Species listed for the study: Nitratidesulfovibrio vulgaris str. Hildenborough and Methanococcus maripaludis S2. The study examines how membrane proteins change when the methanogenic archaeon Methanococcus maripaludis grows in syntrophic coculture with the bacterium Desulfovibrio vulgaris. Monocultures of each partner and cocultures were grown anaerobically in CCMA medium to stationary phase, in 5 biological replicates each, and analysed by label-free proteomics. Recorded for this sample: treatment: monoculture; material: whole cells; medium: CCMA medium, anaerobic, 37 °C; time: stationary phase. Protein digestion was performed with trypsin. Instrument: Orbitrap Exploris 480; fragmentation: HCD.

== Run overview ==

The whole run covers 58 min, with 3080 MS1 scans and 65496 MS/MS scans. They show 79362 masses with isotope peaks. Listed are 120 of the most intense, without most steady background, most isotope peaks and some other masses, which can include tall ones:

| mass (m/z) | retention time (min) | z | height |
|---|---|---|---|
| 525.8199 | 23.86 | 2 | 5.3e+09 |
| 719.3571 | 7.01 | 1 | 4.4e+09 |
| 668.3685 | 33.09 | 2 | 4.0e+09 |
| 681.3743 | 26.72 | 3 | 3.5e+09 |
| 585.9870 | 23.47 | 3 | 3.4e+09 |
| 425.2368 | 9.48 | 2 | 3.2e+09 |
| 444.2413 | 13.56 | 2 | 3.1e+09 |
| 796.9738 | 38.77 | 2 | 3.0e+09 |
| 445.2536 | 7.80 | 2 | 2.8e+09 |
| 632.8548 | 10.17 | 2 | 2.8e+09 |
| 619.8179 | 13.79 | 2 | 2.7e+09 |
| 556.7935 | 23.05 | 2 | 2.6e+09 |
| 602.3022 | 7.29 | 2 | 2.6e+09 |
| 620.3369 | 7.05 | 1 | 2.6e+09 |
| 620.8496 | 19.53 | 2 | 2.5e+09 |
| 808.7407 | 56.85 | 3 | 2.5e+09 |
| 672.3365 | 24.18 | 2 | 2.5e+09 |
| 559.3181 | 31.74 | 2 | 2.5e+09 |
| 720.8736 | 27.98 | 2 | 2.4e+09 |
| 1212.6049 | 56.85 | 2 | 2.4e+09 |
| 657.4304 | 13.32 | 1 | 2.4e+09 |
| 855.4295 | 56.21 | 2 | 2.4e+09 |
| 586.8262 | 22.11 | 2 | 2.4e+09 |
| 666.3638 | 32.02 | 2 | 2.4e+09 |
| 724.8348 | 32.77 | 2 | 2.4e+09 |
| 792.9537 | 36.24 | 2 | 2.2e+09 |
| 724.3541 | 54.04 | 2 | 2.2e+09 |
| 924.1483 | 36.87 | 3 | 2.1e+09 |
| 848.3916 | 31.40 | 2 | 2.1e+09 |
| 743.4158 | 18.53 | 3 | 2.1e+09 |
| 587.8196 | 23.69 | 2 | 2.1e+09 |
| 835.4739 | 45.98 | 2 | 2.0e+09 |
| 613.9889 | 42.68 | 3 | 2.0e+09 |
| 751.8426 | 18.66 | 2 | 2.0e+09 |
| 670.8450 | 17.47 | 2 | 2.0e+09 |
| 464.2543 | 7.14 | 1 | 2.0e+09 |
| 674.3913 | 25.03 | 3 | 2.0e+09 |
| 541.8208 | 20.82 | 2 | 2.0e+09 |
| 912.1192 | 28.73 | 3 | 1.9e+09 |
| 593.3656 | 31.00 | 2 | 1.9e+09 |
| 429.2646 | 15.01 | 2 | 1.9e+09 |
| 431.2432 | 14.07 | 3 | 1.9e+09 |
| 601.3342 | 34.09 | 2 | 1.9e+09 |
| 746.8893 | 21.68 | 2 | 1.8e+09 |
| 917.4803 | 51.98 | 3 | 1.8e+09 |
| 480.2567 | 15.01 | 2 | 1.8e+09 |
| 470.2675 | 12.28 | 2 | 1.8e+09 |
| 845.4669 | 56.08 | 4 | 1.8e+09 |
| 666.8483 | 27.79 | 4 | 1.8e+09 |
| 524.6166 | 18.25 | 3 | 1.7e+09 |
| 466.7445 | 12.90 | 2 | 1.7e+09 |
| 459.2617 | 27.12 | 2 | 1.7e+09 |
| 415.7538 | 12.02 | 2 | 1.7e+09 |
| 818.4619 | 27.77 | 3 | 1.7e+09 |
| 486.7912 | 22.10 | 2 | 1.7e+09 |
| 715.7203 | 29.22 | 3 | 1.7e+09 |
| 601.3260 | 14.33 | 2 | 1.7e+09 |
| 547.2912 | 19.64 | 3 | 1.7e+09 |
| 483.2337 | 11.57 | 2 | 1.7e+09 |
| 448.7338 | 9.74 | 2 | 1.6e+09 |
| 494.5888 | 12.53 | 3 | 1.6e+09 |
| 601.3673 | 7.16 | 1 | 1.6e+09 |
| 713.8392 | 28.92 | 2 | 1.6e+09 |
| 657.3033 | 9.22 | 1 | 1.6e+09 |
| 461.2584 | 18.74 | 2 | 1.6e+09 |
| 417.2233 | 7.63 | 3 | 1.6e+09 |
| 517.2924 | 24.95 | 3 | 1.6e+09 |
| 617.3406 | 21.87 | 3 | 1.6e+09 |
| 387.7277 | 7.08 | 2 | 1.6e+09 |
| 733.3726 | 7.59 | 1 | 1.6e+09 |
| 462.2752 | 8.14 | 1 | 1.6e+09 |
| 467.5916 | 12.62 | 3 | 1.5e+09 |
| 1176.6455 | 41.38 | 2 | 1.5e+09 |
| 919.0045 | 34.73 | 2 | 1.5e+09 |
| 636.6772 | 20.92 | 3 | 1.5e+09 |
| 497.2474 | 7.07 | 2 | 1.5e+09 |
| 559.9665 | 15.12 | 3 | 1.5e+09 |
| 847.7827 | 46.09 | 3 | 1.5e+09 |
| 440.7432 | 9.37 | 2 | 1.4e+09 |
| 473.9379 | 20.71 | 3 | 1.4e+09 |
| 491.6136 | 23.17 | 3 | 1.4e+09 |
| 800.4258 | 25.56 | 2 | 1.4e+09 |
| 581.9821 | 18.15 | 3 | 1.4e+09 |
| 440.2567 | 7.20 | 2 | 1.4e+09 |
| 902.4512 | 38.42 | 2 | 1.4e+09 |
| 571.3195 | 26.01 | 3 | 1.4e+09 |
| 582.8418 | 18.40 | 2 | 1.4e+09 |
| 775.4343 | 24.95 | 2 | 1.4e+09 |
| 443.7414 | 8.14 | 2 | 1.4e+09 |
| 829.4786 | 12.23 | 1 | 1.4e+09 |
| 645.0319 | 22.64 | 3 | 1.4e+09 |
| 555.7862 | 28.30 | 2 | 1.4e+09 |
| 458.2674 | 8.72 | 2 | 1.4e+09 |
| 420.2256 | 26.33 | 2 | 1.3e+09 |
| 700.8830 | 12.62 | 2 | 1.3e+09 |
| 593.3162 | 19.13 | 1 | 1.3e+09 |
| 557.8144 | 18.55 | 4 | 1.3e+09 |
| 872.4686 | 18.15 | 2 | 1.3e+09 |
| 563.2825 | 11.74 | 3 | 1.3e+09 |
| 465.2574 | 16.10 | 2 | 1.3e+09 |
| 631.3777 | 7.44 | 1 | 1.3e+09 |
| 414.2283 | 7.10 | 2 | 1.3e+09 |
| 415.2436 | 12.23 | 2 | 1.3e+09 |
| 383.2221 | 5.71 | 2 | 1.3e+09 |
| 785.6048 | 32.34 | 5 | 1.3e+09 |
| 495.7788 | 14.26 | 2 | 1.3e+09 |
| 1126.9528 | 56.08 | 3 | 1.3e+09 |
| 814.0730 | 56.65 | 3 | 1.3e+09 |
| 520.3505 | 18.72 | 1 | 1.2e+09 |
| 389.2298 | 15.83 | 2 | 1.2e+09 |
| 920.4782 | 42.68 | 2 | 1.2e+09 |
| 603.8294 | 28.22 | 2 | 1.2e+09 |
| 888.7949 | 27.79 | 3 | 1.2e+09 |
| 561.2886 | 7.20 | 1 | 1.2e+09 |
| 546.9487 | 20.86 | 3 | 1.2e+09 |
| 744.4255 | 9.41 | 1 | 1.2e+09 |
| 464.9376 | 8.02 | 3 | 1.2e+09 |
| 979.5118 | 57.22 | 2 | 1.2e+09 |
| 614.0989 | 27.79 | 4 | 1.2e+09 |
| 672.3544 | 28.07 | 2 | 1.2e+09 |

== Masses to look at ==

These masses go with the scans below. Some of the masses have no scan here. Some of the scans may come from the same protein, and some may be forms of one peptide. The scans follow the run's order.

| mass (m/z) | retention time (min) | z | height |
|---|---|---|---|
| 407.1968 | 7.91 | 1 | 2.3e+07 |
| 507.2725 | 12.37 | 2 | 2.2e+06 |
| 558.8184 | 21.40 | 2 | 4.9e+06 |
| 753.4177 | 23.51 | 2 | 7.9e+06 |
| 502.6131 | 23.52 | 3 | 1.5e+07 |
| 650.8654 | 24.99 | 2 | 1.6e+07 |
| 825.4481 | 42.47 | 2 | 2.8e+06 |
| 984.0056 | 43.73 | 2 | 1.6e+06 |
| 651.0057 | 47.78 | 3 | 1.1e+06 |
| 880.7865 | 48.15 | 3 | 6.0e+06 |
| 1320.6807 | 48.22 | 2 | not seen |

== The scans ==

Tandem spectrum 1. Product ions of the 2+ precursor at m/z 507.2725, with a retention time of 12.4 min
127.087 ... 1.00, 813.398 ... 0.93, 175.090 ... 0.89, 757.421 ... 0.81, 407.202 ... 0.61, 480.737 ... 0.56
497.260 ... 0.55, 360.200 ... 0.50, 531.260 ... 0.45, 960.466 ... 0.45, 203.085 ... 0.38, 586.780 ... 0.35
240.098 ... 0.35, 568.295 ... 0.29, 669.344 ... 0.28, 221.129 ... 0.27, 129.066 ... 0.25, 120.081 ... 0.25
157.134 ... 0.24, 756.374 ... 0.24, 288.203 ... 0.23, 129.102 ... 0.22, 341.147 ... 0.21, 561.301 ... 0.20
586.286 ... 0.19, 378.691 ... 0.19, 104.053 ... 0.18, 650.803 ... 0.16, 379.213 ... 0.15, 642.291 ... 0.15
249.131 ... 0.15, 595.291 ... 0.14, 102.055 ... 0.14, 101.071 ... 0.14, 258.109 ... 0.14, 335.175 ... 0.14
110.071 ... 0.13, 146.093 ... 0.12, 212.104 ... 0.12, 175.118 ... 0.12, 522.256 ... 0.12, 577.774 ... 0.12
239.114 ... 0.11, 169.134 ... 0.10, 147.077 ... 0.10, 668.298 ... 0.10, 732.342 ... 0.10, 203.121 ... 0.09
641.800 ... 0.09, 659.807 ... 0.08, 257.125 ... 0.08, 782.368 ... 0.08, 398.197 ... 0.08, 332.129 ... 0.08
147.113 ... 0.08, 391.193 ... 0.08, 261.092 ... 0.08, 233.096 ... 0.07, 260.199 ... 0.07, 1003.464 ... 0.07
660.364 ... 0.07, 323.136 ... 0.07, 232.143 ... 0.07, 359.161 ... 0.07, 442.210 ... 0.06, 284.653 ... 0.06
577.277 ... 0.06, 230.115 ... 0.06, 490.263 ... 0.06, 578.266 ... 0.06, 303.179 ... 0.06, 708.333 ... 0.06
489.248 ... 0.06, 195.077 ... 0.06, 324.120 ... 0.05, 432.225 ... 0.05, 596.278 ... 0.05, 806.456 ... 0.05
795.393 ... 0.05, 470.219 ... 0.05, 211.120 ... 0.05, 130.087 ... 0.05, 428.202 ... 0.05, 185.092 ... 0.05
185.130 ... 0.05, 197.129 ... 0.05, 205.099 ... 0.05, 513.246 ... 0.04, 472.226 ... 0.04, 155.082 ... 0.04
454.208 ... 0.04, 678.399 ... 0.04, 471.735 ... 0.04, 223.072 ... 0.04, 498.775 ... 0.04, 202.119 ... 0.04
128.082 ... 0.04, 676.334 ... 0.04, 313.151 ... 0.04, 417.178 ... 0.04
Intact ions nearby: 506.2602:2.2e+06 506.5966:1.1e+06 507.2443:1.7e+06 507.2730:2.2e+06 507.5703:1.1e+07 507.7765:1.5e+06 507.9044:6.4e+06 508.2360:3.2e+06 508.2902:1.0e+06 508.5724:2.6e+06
Assigned peaks: 175.118 is y1 +R; 288.203 is y2 +L; 490.263 is y4 +SD; 561.301 is y5 +A; 660.364 is y6 +V; 757.421 is y7 +P; 379.213 is y7^2; 257.125 is b2 +QQ; 239.114 is b2-18; 240.098 is b2-17; 708.333 is b7-18; 101.071 is a1
Proposed sequence: QQPVASDLR, 90%
Source protein: Phosphate-specific transport system accessory protein PhoU (MMP1099, Q6LY92)
Probable second peptide in the scan: AMEQTFGSTAHGAGR, charge 3, m/z 507.57; its peaks: 203.085 is b2; 232.143 is y2; 303.179 is y3; 332.129 is b3; 360.200 is y4; 497.260 is y5; 568.295 is y6; 669.344 is y7; 756.374 is y8; 813.398 is y9; 960.466 is y10

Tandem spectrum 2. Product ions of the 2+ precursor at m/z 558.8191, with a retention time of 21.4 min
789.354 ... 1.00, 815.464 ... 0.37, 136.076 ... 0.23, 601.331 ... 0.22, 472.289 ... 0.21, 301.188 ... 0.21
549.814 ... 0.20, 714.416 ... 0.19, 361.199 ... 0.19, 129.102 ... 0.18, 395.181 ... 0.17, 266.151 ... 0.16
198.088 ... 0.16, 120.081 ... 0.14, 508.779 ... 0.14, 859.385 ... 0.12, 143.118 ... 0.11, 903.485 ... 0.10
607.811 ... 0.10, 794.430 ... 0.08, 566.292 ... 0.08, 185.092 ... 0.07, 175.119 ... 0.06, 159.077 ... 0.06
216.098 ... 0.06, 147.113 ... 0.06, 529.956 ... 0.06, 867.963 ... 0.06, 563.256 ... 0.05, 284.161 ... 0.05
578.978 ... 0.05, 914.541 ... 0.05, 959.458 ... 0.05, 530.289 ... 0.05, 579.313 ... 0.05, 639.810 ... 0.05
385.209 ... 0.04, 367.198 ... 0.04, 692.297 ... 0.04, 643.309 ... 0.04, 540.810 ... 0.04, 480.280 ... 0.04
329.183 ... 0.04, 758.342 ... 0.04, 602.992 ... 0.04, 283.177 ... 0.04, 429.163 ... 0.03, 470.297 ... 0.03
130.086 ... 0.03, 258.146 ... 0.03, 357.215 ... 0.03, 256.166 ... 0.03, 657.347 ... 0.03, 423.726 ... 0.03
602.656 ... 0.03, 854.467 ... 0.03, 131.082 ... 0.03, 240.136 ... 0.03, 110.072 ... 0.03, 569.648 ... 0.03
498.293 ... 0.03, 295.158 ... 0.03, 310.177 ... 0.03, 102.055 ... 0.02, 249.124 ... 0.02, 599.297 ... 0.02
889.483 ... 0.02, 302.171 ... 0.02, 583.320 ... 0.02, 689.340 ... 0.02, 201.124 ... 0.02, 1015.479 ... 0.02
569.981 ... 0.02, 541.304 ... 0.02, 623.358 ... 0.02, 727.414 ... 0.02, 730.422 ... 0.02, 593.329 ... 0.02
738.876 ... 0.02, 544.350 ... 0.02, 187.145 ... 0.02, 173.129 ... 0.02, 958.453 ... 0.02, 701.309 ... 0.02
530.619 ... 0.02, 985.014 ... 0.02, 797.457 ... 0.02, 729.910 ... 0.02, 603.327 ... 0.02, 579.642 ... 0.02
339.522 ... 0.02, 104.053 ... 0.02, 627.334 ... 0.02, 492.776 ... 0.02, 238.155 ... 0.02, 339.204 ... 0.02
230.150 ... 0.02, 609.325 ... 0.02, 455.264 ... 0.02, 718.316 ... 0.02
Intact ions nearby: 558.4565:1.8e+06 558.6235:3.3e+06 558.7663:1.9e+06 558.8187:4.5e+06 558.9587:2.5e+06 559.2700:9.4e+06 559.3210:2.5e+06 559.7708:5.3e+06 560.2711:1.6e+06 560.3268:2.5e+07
Assigned peaks: none made
Proposed sequence: no peptide assigned
A peptide near this m/z would explain some peaks: ASGIPESDWR, charge 2, m/z 559.27; its peaks: 159.077 is b2; 175.119 is y1; 216.098 is b3; 329.183 is b4; 361.199 is y2; 563.256 is y4; 692.297 is y5; 789.354 is y6; 959.458 is y8

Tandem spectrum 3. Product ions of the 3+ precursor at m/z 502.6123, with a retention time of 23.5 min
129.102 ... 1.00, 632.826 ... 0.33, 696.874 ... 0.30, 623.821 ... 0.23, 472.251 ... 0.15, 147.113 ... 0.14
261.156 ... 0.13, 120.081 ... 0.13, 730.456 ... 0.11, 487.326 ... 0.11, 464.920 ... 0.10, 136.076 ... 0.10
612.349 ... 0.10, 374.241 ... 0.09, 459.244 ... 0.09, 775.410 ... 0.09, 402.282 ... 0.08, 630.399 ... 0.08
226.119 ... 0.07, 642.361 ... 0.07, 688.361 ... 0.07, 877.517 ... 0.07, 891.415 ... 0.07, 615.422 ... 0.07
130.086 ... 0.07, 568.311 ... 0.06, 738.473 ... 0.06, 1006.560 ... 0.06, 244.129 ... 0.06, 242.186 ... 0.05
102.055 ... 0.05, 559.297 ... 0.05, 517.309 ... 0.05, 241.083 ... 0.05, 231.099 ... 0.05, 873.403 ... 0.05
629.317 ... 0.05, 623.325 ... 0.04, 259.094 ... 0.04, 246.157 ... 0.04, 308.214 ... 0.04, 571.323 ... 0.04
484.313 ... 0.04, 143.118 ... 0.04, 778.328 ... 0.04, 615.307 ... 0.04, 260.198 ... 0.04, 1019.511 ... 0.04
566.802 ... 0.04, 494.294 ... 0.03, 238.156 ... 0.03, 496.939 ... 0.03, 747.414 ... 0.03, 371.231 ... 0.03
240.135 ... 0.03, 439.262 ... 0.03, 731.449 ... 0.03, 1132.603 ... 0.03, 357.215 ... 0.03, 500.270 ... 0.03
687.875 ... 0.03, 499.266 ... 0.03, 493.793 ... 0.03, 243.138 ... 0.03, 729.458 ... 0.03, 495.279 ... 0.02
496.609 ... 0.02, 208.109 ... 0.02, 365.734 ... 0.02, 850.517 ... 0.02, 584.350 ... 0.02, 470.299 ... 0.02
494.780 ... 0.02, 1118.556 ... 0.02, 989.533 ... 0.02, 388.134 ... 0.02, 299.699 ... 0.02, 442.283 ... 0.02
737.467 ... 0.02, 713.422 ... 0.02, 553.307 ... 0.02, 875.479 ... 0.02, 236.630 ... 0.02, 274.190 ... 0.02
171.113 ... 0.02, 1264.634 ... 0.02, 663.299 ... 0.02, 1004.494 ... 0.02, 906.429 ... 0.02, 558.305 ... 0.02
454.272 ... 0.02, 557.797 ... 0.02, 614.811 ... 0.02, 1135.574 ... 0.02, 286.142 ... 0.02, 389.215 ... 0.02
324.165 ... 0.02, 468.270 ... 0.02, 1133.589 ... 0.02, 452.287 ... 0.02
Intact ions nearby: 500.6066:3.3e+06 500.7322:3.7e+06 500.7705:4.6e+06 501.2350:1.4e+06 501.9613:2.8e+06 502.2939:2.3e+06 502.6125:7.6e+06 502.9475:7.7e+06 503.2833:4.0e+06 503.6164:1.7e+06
Assigned peaks: 147.113 is y1 +K; 261.156 is y2 +N; 374.241 is y3 +L; 487.326 is y4 +L; 615.422 is y5 +K; 308.214 is y5^2; 730.456 is y6 +D; 877.517 is y7 +F; 439.262 is y7^2; 1006.560 is y8 +E; 568.311 is y9^2 +E; 1264.634 is y10 +E; 632.826 is y10^2; 696.874 is y11^2 +K; 464.920 is y11^3; 242.186 is b2 +LK; 371.231 is b3 +E; 500.270 is b4 +E; 629.317 is b5 +E; 891.415 is b7 +FD; 1019.511 is b8 +K; 1132.603 is b9 +L; 566.802 is b9^2; 129.102 is y1-18; 130.086 is y1-17; 244.129 is y2-17; 357.215 is y3-17; 470.299 is y4-17; 299.699 is y5-17^2; 713.422 is y6-17; 989.533 is y8-17; 494.780 is y8-18^2; 559.297 is y9-18^2; 623.821 is y10-18^2; 687.875 is y11-18^2; 688.361 is y11-17^2; 873.403 is b7-18; 557.797 is b9-18^2; 496.609 is parent-18^3; 496.939 is parent-17^3; 231.099 is internal EE-28; 241.083 is internal EE-18; 259.094 is internal EE; 388.134 is internal EEE; 102.055 is Imm-E; 120.081 is Imm-F; 495.279 is y8-18^2 iso1
Proposed sequence: LKEEEFDKLLNK, 99%
Source protein: Phosphate-specific transport system accessory protein PhoU (MMP1099, Q6LY92)
Probable second peptide in the scan: VRADGLYVLDVRK, charge 3, m/z 501.96; its peaks: 402.282 is y3; 499.266 is b5; 517.309 is y4; 612.349 is b6; 630.399 is y5; 775.410 is b7

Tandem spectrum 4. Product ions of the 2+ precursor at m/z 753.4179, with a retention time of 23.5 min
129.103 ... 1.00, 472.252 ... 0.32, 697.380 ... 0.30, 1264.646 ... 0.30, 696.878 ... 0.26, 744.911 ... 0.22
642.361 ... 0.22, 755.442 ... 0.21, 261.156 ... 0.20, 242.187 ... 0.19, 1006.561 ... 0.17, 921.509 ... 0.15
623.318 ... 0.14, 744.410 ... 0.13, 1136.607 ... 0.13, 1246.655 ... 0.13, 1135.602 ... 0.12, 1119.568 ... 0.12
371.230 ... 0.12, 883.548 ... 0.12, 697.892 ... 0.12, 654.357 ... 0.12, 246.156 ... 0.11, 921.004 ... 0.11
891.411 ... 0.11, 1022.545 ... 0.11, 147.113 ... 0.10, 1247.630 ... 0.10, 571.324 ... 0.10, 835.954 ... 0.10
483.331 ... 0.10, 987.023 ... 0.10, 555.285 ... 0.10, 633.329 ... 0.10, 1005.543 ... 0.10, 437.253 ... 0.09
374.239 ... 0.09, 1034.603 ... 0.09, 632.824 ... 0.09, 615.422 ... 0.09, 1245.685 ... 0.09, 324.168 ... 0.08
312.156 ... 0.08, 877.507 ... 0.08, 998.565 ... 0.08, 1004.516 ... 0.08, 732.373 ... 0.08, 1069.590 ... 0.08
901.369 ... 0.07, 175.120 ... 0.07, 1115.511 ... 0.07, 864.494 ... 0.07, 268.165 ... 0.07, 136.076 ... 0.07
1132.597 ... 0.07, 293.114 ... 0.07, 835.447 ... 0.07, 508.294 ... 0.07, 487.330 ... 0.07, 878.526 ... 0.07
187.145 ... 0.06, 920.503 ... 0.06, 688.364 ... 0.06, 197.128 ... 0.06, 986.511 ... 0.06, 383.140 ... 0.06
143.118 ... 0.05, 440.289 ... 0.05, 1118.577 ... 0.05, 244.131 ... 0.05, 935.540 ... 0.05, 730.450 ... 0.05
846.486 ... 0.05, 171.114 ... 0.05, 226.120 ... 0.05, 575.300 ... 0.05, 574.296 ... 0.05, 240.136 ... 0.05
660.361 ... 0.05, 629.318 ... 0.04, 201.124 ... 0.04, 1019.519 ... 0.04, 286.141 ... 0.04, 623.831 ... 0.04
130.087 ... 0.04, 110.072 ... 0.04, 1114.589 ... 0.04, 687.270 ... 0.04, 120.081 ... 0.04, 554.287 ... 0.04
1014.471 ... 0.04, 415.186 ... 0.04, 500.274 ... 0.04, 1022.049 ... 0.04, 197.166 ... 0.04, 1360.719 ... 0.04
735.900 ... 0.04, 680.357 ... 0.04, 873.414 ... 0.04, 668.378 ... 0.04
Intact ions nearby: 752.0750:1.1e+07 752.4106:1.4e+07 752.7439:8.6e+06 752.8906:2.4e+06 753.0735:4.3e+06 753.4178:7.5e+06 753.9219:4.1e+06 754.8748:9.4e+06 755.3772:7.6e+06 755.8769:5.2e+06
The same neutral mass as scan 3, in a different charge state and at about the same time. The peaks in common include that scan's y4, y5, y6, y7, y8, y10, y10^2 and y11^2.
Assigned peaks: 147.113 is y1 +K; 261.156 is y2 +N; 374.239 is y3 +L; 487.330 is y4 +L; 615.422 is y5 +K; 730.450 is y6 +D; 877.507 is y7 +F; 1006.561 is y8 +E; 1135.602 is y9 +E; 1264.646 is y10 +E; 632.824 is y10^2; 696.878 is y11^2 +K; 242.187 is b2 +LK; 371.230 is b3 +E; 500.274 is b4 +E; 629.318 is b5 +E; 891.411 is b7 +FD; 1019.519 is b8 +K; 1132.597 is b9 +L; 1245.685 is b10 +L; 680.357 is b11^2 +N; 129.103 is y1-18; 130.087 is y1-17; 244.131 is y2-17; 1118.577 is y9-17; 1246.655 is y10-18; 1247.630 is y10-17; 623.831 is y10-18^2; 688.364 is y11-17^2; 873.414 is b7-18; 1114.589 is b9-18; 744.410 is parent-18^2; 744.911 is parent-17^2; 120.081 is Imm-F; 633.329 is y10^2 iso1; 697.380 is y11^2 iso1; 1136.607 is y9 iso1
Proposed sequence: LKEEEFDKLLNK, 99%
Source protein: Phosphate-specific transport system accessory protein PhoU (MMP1099, Q6LY92)

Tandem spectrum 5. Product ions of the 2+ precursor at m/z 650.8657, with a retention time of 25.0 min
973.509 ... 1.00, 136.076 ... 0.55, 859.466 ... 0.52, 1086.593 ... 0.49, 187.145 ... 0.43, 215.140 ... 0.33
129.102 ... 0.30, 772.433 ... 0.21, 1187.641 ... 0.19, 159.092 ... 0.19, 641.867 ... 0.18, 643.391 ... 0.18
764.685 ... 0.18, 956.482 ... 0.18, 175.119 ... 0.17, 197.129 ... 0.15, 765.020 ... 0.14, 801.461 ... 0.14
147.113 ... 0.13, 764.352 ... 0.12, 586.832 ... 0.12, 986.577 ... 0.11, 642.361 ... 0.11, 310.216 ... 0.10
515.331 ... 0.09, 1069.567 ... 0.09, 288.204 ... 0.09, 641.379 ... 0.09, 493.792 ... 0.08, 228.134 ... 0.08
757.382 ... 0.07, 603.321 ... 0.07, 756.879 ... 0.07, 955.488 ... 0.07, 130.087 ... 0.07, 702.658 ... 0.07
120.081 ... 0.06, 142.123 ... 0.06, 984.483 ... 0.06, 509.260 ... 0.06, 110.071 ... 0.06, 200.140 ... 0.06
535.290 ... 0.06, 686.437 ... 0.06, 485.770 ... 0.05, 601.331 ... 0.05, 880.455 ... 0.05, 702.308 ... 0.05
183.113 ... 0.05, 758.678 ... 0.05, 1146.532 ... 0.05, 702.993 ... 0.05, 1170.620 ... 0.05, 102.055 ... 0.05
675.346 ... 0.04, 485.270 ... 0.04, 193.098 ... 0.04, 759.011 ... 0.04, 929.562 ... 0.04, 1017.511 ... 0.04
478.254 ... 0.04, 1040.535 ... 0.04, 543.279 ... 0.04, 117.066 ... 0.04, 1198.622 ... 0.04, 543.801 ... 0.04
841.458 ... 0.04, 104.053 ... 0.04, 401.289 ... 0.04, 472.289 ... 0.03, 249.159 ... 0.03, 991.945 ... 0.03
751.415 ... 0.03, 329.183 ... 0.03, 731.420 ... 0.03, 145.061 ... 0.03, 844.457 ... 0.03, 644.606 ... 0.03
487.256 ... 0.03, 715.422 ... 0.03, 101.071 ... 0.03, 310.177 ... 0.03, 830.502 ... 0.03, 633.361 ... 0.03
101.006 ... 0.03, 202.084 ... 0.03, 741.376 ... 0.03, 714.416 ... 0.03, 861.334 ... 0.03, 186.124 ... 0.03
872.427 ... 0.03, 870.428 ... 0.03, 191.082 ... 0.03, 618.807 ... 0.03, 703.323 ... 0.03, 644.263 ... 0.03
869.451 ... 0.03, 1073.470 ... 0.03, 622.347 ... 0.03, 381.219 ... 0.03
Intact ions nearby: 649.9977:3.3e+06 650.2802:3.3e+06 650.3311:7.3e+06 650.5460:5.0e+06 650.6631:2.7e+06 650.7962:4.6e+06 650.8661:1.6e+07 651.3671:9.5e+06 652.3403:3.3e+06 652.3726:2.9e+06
Assigned peaks: 175.119 is y1 +R; 288.204 is y2 +L; 401.289 is y3 +I; 515.331 is y4 +N; 643.391 is y5 +Q; 772.433 is y6 +E; 859.466 is y7 +S; 973.509 is y8 +N; 487.256 is y8^2; 1086.593 is y9 +I; 543.801 is y9^2; 1187.641 is y10 +T; 215.140 is b2 +IT; 841.458 is y7-18; 956.482 is y8-17; 478.254 is y8-18^2; 1069.567 is y9-17; 535.290 is y9-17^2; 1170.620 is y10-17; 197.129 is b2-18; 310.216 is b3-18; 187.145 is a2; 641.867 is parent-18^2; 200.140 is internal IN-28; 202.084 is internal NS; 228.134 is internal IN; 329.183 is internal TIN; 101.071 is Imm-Q; 102.055 is Imm-E
Proposed sequence: ITINSEQNILR, 50%; ITINSEQNLLR, 50%
Source protein: Phosphate-specific transport system accessory protein PhoU (MMP1099, Q6LY92)
Probable second peptide in the scan: KEPSTPTMTIYLNDEFKGNREK, charge 4, m/z 650.33; its peaks: 147.113 is y1; 543.279 is b5; 603.321 is y5; 731.420 is y6; 741.376 is b7

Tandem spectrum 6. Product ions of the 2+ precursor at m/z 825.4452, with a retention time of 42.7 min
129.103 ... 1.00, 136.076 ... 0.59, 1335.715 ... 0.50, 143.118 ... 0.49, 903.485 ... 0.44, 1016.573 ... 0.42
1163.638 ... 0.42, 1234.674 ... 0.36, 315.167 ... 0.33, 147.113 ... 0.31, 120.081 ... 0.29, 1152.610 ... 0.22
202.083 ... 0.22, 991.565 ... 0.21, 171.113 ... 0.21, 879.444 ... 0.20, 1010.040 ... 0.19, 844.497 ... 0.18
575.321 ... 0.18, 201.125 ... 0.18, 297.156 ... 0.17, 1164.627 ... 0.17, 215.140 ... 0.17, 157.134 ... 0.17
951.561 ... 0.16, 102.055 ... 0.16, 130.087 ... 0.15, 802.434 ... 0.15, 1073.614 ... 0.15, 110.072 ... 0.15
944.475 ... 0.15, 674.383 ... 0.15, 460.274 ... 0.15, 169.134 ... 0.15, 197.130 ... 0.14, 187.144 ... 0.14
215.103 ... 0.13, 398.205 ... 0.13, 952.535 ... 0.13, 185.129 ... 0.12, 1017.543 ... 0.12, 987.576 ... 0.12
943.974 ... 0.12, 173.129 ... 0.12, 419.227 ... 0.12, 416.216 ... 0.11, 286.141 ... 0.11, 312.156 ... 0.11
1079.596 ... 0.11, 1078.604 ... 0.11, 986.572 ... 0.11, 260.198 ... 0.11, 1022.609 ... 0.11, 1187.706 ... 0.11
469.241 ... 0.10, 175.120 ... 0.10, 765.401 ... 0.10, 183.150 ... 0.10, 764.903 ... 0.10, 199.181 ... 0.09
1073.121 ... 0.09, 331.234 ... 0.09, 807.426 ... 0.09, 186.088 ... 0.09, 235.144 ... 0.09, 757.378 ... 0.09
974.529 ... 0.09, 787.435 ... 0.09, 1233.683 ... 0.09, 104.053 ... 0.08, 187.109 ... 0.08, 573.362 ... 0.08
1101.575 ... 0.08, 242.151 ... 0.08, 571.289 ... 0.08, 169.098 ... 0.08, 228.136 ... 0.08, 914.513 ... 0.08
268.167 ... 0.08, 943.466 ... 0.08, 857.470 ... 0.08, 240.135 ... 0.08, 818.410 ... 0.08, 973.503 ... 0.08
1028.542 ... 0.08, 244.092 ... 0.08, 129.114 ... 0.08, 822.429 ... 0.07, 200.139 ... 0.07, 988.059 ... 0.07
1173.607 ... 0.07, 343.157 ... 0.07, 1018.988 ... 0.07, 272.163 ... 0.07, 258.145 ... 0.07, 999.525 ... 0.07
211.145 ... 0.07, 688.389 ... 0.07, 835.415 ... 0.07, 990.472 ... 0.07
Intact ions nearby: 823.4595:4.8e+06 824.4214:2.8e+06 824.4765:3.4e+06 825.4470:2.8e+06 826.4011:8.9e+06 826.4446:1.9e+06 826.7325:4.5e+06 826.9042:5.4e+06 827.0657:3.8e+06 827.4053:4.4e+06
Assigned peaks: 147.113 is y1 +K; 331.234 is y3 +LA; 460.274 is y4 +E; 573.362 is y5 +I; 688.389 is y6 +D; 802.434 is y7 +N; 903.485 is y8 +T; 1016.573 is y9 +I; 1163.638 is y10 +F; 1234.674 is y11 +A; 1335.715 is y12 +T; 202.083 is b2 +NS; 315.167 is b3 +I; 416.216 is b4 +T; 129.103 is y1-18; 130.087 is y1-17; 200.139 is y2-18; 201.125 is y2-17; 999.525 is y9-17; 297.156 is b3-18; 398.205 is b4-18; 469.241 is b5-18; 944.475 is b9-18; 102.055 is Imm-E; 120.081 is Imm-F
Proposed sequence: NSITAFITNDIELAK, 99%
Source protein: Phosphate-specific transport system accessory protein PhoU (MMP1099, Q6LY92)
Probable second peptide in the scan: AVDGIDVSINEKEIFGLVGVSGAGK, charge 3, m/z 825.45; its peaks: 171.113 is b2; 286.141 is b3; 419.227 is y5; 674.383 is y8; 757.378 is b8; 991.565 is y11; 1233.683 is y13

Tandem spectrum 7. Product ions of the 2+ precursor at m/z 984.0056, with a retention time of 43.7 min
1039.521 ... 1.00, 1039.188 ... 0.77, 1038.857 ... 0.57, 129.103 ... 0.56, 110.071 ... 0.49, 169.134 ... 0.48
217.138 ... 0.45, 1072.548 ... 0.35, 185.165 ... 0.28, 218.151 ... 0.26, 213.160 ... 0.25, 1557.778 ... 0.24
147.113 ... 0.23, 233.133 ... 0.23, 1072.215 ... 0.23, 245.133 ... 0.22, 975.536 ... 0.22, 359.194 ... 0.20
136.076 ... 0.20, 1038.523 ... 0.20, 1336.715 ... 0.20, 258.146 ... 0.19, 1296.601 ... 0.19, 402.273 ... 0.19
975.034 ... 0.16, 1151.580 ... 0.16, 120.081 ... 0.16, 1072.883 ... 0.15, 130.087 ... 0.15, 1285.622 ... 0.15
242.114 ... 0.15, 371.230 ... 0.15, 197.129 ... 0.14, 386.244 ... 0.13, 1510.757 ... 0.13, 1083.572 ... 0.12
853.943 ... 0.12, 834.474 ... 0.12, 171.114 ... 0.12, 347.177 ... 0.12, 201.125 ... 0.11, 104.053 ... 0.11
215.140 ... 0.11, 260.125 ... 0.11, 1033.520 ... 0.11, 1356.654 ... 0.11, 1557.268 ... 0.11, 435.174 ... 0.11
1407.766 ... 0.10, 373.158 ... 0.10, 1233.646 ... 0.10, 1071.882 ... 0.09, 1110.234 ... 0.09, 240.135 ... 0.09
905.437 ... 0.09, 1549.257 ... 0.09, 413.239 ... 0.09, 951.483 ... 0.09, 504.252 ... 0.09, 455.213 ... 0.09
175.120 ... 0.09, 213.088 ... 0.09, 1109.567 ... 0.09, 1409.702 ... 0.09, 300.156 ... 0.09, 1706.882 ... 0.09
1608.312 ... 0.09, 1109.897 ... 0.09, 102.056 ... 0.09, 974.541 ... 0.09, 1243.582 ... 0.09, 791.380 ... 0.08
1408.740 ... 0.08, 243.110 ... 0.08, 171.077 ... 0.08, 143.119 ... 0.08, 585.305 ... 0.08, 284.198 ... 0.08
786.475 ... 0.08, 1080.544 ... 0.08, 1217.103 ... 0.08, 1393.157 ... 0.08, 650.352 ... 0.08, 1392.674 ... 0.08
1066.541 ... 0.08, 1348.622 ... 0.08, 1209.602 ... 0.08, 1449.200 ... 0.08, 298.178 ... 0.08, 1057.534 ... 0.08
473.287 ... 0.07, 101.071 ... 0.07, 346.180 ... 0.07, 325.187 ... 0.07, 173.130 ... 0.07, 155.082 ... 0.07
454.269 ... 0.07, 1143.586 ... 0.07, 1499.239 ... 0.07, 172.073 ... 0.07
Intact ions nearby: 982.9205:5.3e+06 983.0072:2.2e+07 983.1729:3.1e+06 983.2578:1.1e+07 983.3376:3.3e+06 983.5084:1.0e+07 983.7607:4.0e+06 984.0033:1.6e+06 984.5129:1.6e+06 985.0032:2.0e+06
Assigned peaks: 147.113 is y1 +K; 650.352 is y5; 951.483 is y8 +AMV; 1080.544 is y9 +E; 1209.602 is y10 +E; 1296.601 is y11 +S; 1409.702 is y12 +I; 1510.757 is y13 +T; 1706.882 is y15 +PV; 853.943 is y15^2; 129.103 is y1-18; 130.087 is y1-17; 258.146 is y2-18; 1392.674 is y12-17; 197.129 is b2-64; 233.133 is a2; 102.056 is Imm-E; 104.053 is Imm-M; 120.081 is Imm-F
Proposed sequence: M[+15.9949]IPVTISEEAMVFINEK, 90%
Source protein: Uncharacterized protein (HNP85_001693, A0A7J9S3K2)

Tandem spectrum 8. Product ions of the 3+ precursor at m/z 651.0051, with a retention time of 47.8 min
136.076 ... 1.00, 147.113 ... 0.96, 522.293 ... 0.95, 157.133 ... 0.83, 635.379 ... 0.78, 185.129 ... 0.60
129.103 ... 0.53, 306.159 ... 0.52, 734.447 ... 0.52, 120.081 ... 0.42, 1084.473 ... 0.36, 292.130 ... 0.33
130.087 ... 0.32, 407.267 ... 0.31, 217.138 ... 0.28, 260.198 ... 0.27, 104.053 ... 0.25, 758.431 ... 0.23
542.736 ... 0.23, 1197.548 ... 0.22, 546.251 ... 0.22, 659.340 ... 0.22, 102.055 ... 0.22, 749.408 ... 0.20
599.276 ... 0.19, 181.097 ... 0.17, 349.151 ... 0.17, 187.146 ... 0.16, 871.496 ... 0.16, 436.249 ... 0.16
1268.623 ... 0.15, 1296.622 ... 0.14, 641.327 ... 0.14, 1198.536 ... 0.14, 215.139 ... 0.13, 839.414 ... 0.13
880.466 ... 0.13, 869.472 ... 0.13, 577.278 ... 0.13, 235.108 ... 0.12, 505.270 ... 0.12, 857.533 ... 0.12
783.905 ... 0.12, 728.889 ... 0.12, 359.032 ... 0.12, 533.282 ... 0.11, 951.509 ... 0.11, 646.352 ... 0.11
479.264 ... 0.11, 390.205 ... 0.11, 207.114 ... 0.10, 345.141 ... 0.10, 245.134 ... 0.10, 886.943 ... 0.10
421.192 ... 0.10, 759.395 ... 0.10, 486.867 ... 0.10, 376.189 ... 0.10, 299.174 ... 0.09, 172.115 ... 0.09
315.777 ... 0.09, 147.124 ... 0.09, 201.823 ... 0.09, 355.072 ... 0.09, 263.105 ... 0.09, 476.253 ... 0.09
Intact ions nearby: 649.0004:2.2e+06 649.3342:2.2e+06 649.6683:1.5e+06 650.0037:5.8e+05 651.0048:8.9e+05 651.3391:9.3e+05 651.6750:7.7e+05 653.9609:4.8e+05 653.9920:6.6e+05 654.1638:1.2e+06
Assigned peaks: 147.113 is y1 +K; 390.205 is y3 +NE; 749.408 is y6 +VFI; 880.466 is y7 +M; 951.509 is y8 +A; 476.253 is y8^2; 1296.622 is y11 +SEE; 245.134 is b2 +MI; 129.103 is y1-18; 130.087 is y1-17; 217.138 is a2; 102.055 is Imm-E; 104.053 is Imm-M; 120.081 is Imm-F
Proposed sequence: MIPVTISEEAMVFINEK, 90%
Source protein: Uncharacterized protein (HNP85_001693, A0A7J9S3K2)

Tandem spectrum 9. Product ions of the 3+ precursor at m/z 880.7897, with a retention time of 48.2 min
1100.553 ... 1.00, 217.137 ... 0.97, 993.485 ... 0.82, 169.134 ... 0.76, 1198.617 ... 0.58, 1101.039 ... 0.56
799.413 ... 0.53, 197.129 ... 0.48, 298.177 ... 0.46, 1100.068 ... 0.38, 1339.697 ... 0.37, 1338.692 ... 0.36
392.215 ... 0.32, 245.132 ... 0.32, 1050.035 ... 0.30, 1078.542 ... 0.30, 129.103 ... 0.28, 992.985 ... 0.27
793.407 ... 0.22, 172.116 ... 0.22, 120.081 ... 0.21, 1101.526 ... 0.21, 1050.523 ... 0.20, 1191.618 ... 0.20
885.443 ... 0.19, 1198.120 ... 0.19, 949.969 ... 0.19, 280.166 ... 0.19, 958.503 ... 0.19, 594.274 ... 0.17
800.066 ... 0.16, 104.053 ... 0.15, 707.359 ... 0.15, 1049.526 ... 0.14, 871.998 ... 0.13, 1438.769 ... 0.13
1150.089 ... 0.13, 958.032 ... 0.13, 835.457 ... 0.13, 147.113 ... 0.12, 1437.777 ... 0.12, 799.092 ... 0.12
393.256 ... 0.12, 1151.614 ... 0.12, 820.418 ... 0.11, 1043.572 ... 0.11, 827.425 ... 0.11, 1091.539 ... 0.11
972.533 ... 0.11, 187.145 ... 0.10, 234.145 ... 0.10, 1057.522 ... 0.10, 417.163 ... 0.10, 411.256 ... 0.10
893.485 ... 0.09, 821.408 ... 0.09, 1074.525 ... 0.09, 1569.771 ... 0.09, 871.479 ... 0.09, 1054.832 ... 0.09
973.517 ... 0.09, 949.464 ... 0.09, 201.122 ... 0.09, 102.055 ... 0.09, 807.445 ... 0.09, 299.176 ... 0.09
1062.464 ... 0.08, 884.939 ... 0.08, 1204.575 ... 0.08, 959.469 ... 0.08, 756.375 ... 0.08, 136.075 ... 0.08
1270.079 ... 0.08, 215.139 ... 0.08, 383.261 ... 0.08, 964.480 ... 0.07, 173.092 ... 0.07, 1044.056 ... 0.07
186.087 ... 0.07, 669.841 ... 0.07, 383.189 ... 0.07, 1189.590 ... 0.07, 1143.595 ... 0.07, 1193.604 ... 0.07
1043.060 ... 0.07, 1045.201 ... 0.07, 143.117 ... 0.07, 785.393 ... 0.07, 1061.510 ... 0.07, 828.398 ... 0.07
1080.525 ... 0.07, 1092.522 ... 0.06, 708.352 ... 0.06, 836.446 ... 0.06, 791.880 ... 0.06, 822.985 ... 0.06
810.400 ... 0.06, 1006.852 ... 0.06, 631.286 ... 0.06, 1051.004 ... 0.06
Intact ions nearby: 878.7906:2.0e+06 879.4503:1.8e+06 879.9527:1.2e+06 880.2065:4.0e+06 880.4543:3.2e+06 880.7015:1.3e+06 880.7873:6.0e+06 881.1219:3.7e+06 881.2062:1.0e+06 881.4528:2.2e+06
Assigned peaks: 147.113 is y1 +K; 234.145 is y2 +S; 392.215 is y4 +TG; 594.274 is y6 +SD; 707.359 is y7 +I; 835.457 is y8 +K; 964.480 is y9 +E; 1078.542 is y10 +N; 1191.618 is y11 +I; 1338.692 is y12 +F; 669.841 is y12^2; 1437.777 is y13 +V; 820.418 is y15^2 +AM; 884.939 is y16^2 +E; 949.464 is y17^2 +E; 992.985 is y18^2 +S; 1049.526 is y19^2 +I; 1198.120 is y22^2 +PVT; 245.132 is b2 +MI; 129.103 is y1-18; 1061.510 is y10-17; 1091.539 is y20-17^2; 1189.590 is y22-17^2; 217.137 is a2; 280.166 is internal PVT-18; 298.177 is internal PVT; 417.163 is internal SEEA; 102.055 is Imm-E; 104.053 is Imm-M; 120.081 is Imm-F; 885.443 is y16^2 iso1; 949.969 is y17^2 iso1; 993.485 is y18^2 iso1; 1050.035 is y19^2 iso1; 1198.617 is y22^2 iso1; 1339.697 is y12 iso1; 1438.769 is y13 iso1
Proposed sequence: MIPVTISEEAMVFINEKISDTGSK at M+1, 99%
Source protein: Uncharacterized protein (HNP85_001693, A0A7J9S3K2)

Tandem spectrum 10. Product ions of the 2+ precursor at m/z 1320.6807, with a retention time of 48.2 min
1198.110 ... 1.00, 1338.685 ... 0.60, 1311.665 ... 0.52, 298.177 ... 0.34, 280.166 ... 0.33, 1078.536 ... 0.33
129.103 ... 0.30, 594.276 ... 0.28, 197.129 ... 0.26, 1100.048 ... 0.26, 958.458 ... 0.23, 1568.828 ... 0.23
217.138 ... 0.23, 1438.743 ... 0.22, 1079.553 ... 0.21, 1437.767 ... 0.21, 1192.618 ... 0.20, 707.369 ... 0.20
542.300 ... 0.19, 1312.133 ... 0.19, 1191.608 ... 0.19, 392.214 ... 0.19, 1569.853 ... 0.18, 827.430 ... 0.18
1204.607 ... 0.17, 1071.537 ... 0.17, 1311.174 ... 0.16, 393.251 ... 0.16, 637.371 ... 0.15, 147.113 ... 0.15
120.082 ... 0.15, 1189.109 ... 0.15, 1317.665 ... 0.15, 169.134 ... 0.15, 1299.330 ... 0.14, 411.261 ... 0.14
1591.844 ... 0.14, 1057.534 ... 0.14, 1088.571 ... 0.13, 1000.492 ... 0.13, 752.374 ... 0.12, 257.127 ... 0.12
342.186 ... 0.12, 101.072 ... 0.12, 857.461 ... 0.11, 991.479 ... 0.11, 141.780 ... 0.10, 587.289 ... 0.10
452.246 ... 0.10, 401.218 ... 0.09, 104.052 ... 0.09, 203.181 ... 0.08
Assigned peaks: 147.113 is y1 +K; 392.214 is y4 +TGS; 594.276 is y6 +SD; 707.369 is y7 +I; 1078.536 is y10 +NEK; 1191.608 is y11 +I; 1338.685 is y12 +F; 1437.767 is y13 +V; 1568.828 is y14 +M; 1100.048 is y20^2; 1198.110 is y22^2 +PV; 342.186 is b3 +MIP; 542.300 is b5 +VT; 1000.492 is b9; 1071.537 is b10 +A; 129.103 is y1-18; 1189.109 is y22-18^2; 637.371 is b6-18; 217.138 is a2; 1311.174 is parent-18^2; 1311.665 is parent-17^2; 169.134 is internal PV-28; 197.129 is internal PV; 280.166 is internal PVT-18; 298.177 is internal PVT; 411.261 is internal IPVT; 104.052 is Imm-M; 120.082 is Imm-F; 1192.618 is y11 iso1
Proposed sequence: MIPVTISEEAMVFINEKISDTGSK at M+1, 99%
Source protein: Uncharacterized protein (HNP85_001693, A0A7J9S3K2)

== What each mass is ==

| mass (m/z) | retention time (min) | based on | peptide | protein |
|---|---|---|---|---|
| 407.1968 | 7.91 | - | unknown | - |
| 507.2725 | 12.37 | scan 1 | QQPVASDLR | Phosphate-specific transport system accessory protein PhoU (Q6LY92) |
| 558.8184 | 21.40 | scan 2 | unknown | - |
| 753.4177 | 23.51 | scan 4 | LKEEEFDKLLNK | Phosphate-specific transport system accessory protein PhoU (Q6LY92) |
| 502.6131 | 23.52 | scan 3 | LKEEEFDKLLNK | Phosphate-specific transport system accessory protein PhoU (Q6LY92) |
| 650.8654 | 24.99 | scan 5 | ITINSEQNILR (I or L uncertain) | Phosphate-specific transport system accessory protein PhoU (Q6LY92) |
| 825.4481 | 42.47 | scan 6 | NSITAFITNDIELAK | Phosphate-specific transport system accessory protein PhoU (Q6LY92) |
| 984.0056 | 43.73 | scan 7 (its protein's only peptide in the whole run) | M[+15.9949]IPVTISEEAMVFINEK | Uncharacterized protein (A0A7J9S3K2) (rests on one peptide) |
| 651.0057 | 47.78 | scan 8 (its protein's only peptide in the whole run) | MIPVTISEEAMVFINEK | Uncharacterized protein (A0A7J9S3K2) (rests on one peptide) |
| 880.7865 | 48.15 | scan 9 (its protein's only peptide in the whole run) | MIPVTISEEAMVFINEKISDTGSK at M+1 | Uncharacterized protein (A0A7J9S3K2) (rests on one peptide) |
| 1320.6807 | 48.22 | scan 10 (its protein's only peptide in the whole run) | MIPVTISEEAMVFINEKISDTGSK at M+1 | Uncharacterized protein (A0A7J9S3K2) (rests on one peptide) |

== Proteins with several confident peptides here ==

- Scans 1, 3, 4, 5 and 6: 4 peptides of Phosphate-specific transport system accessory protein PhoU (MMP1099, Q6LY92). These scans cover residues 30-44, 71-79, 104-114 and 215-226 of its 233 residues.
- Scans 7, 8, 9 and 10: 2 peptides of Uncharacterized protein (HNP85_001693, A0A7J9S3K2). These scans cover residues 1-24 of its 34 residues.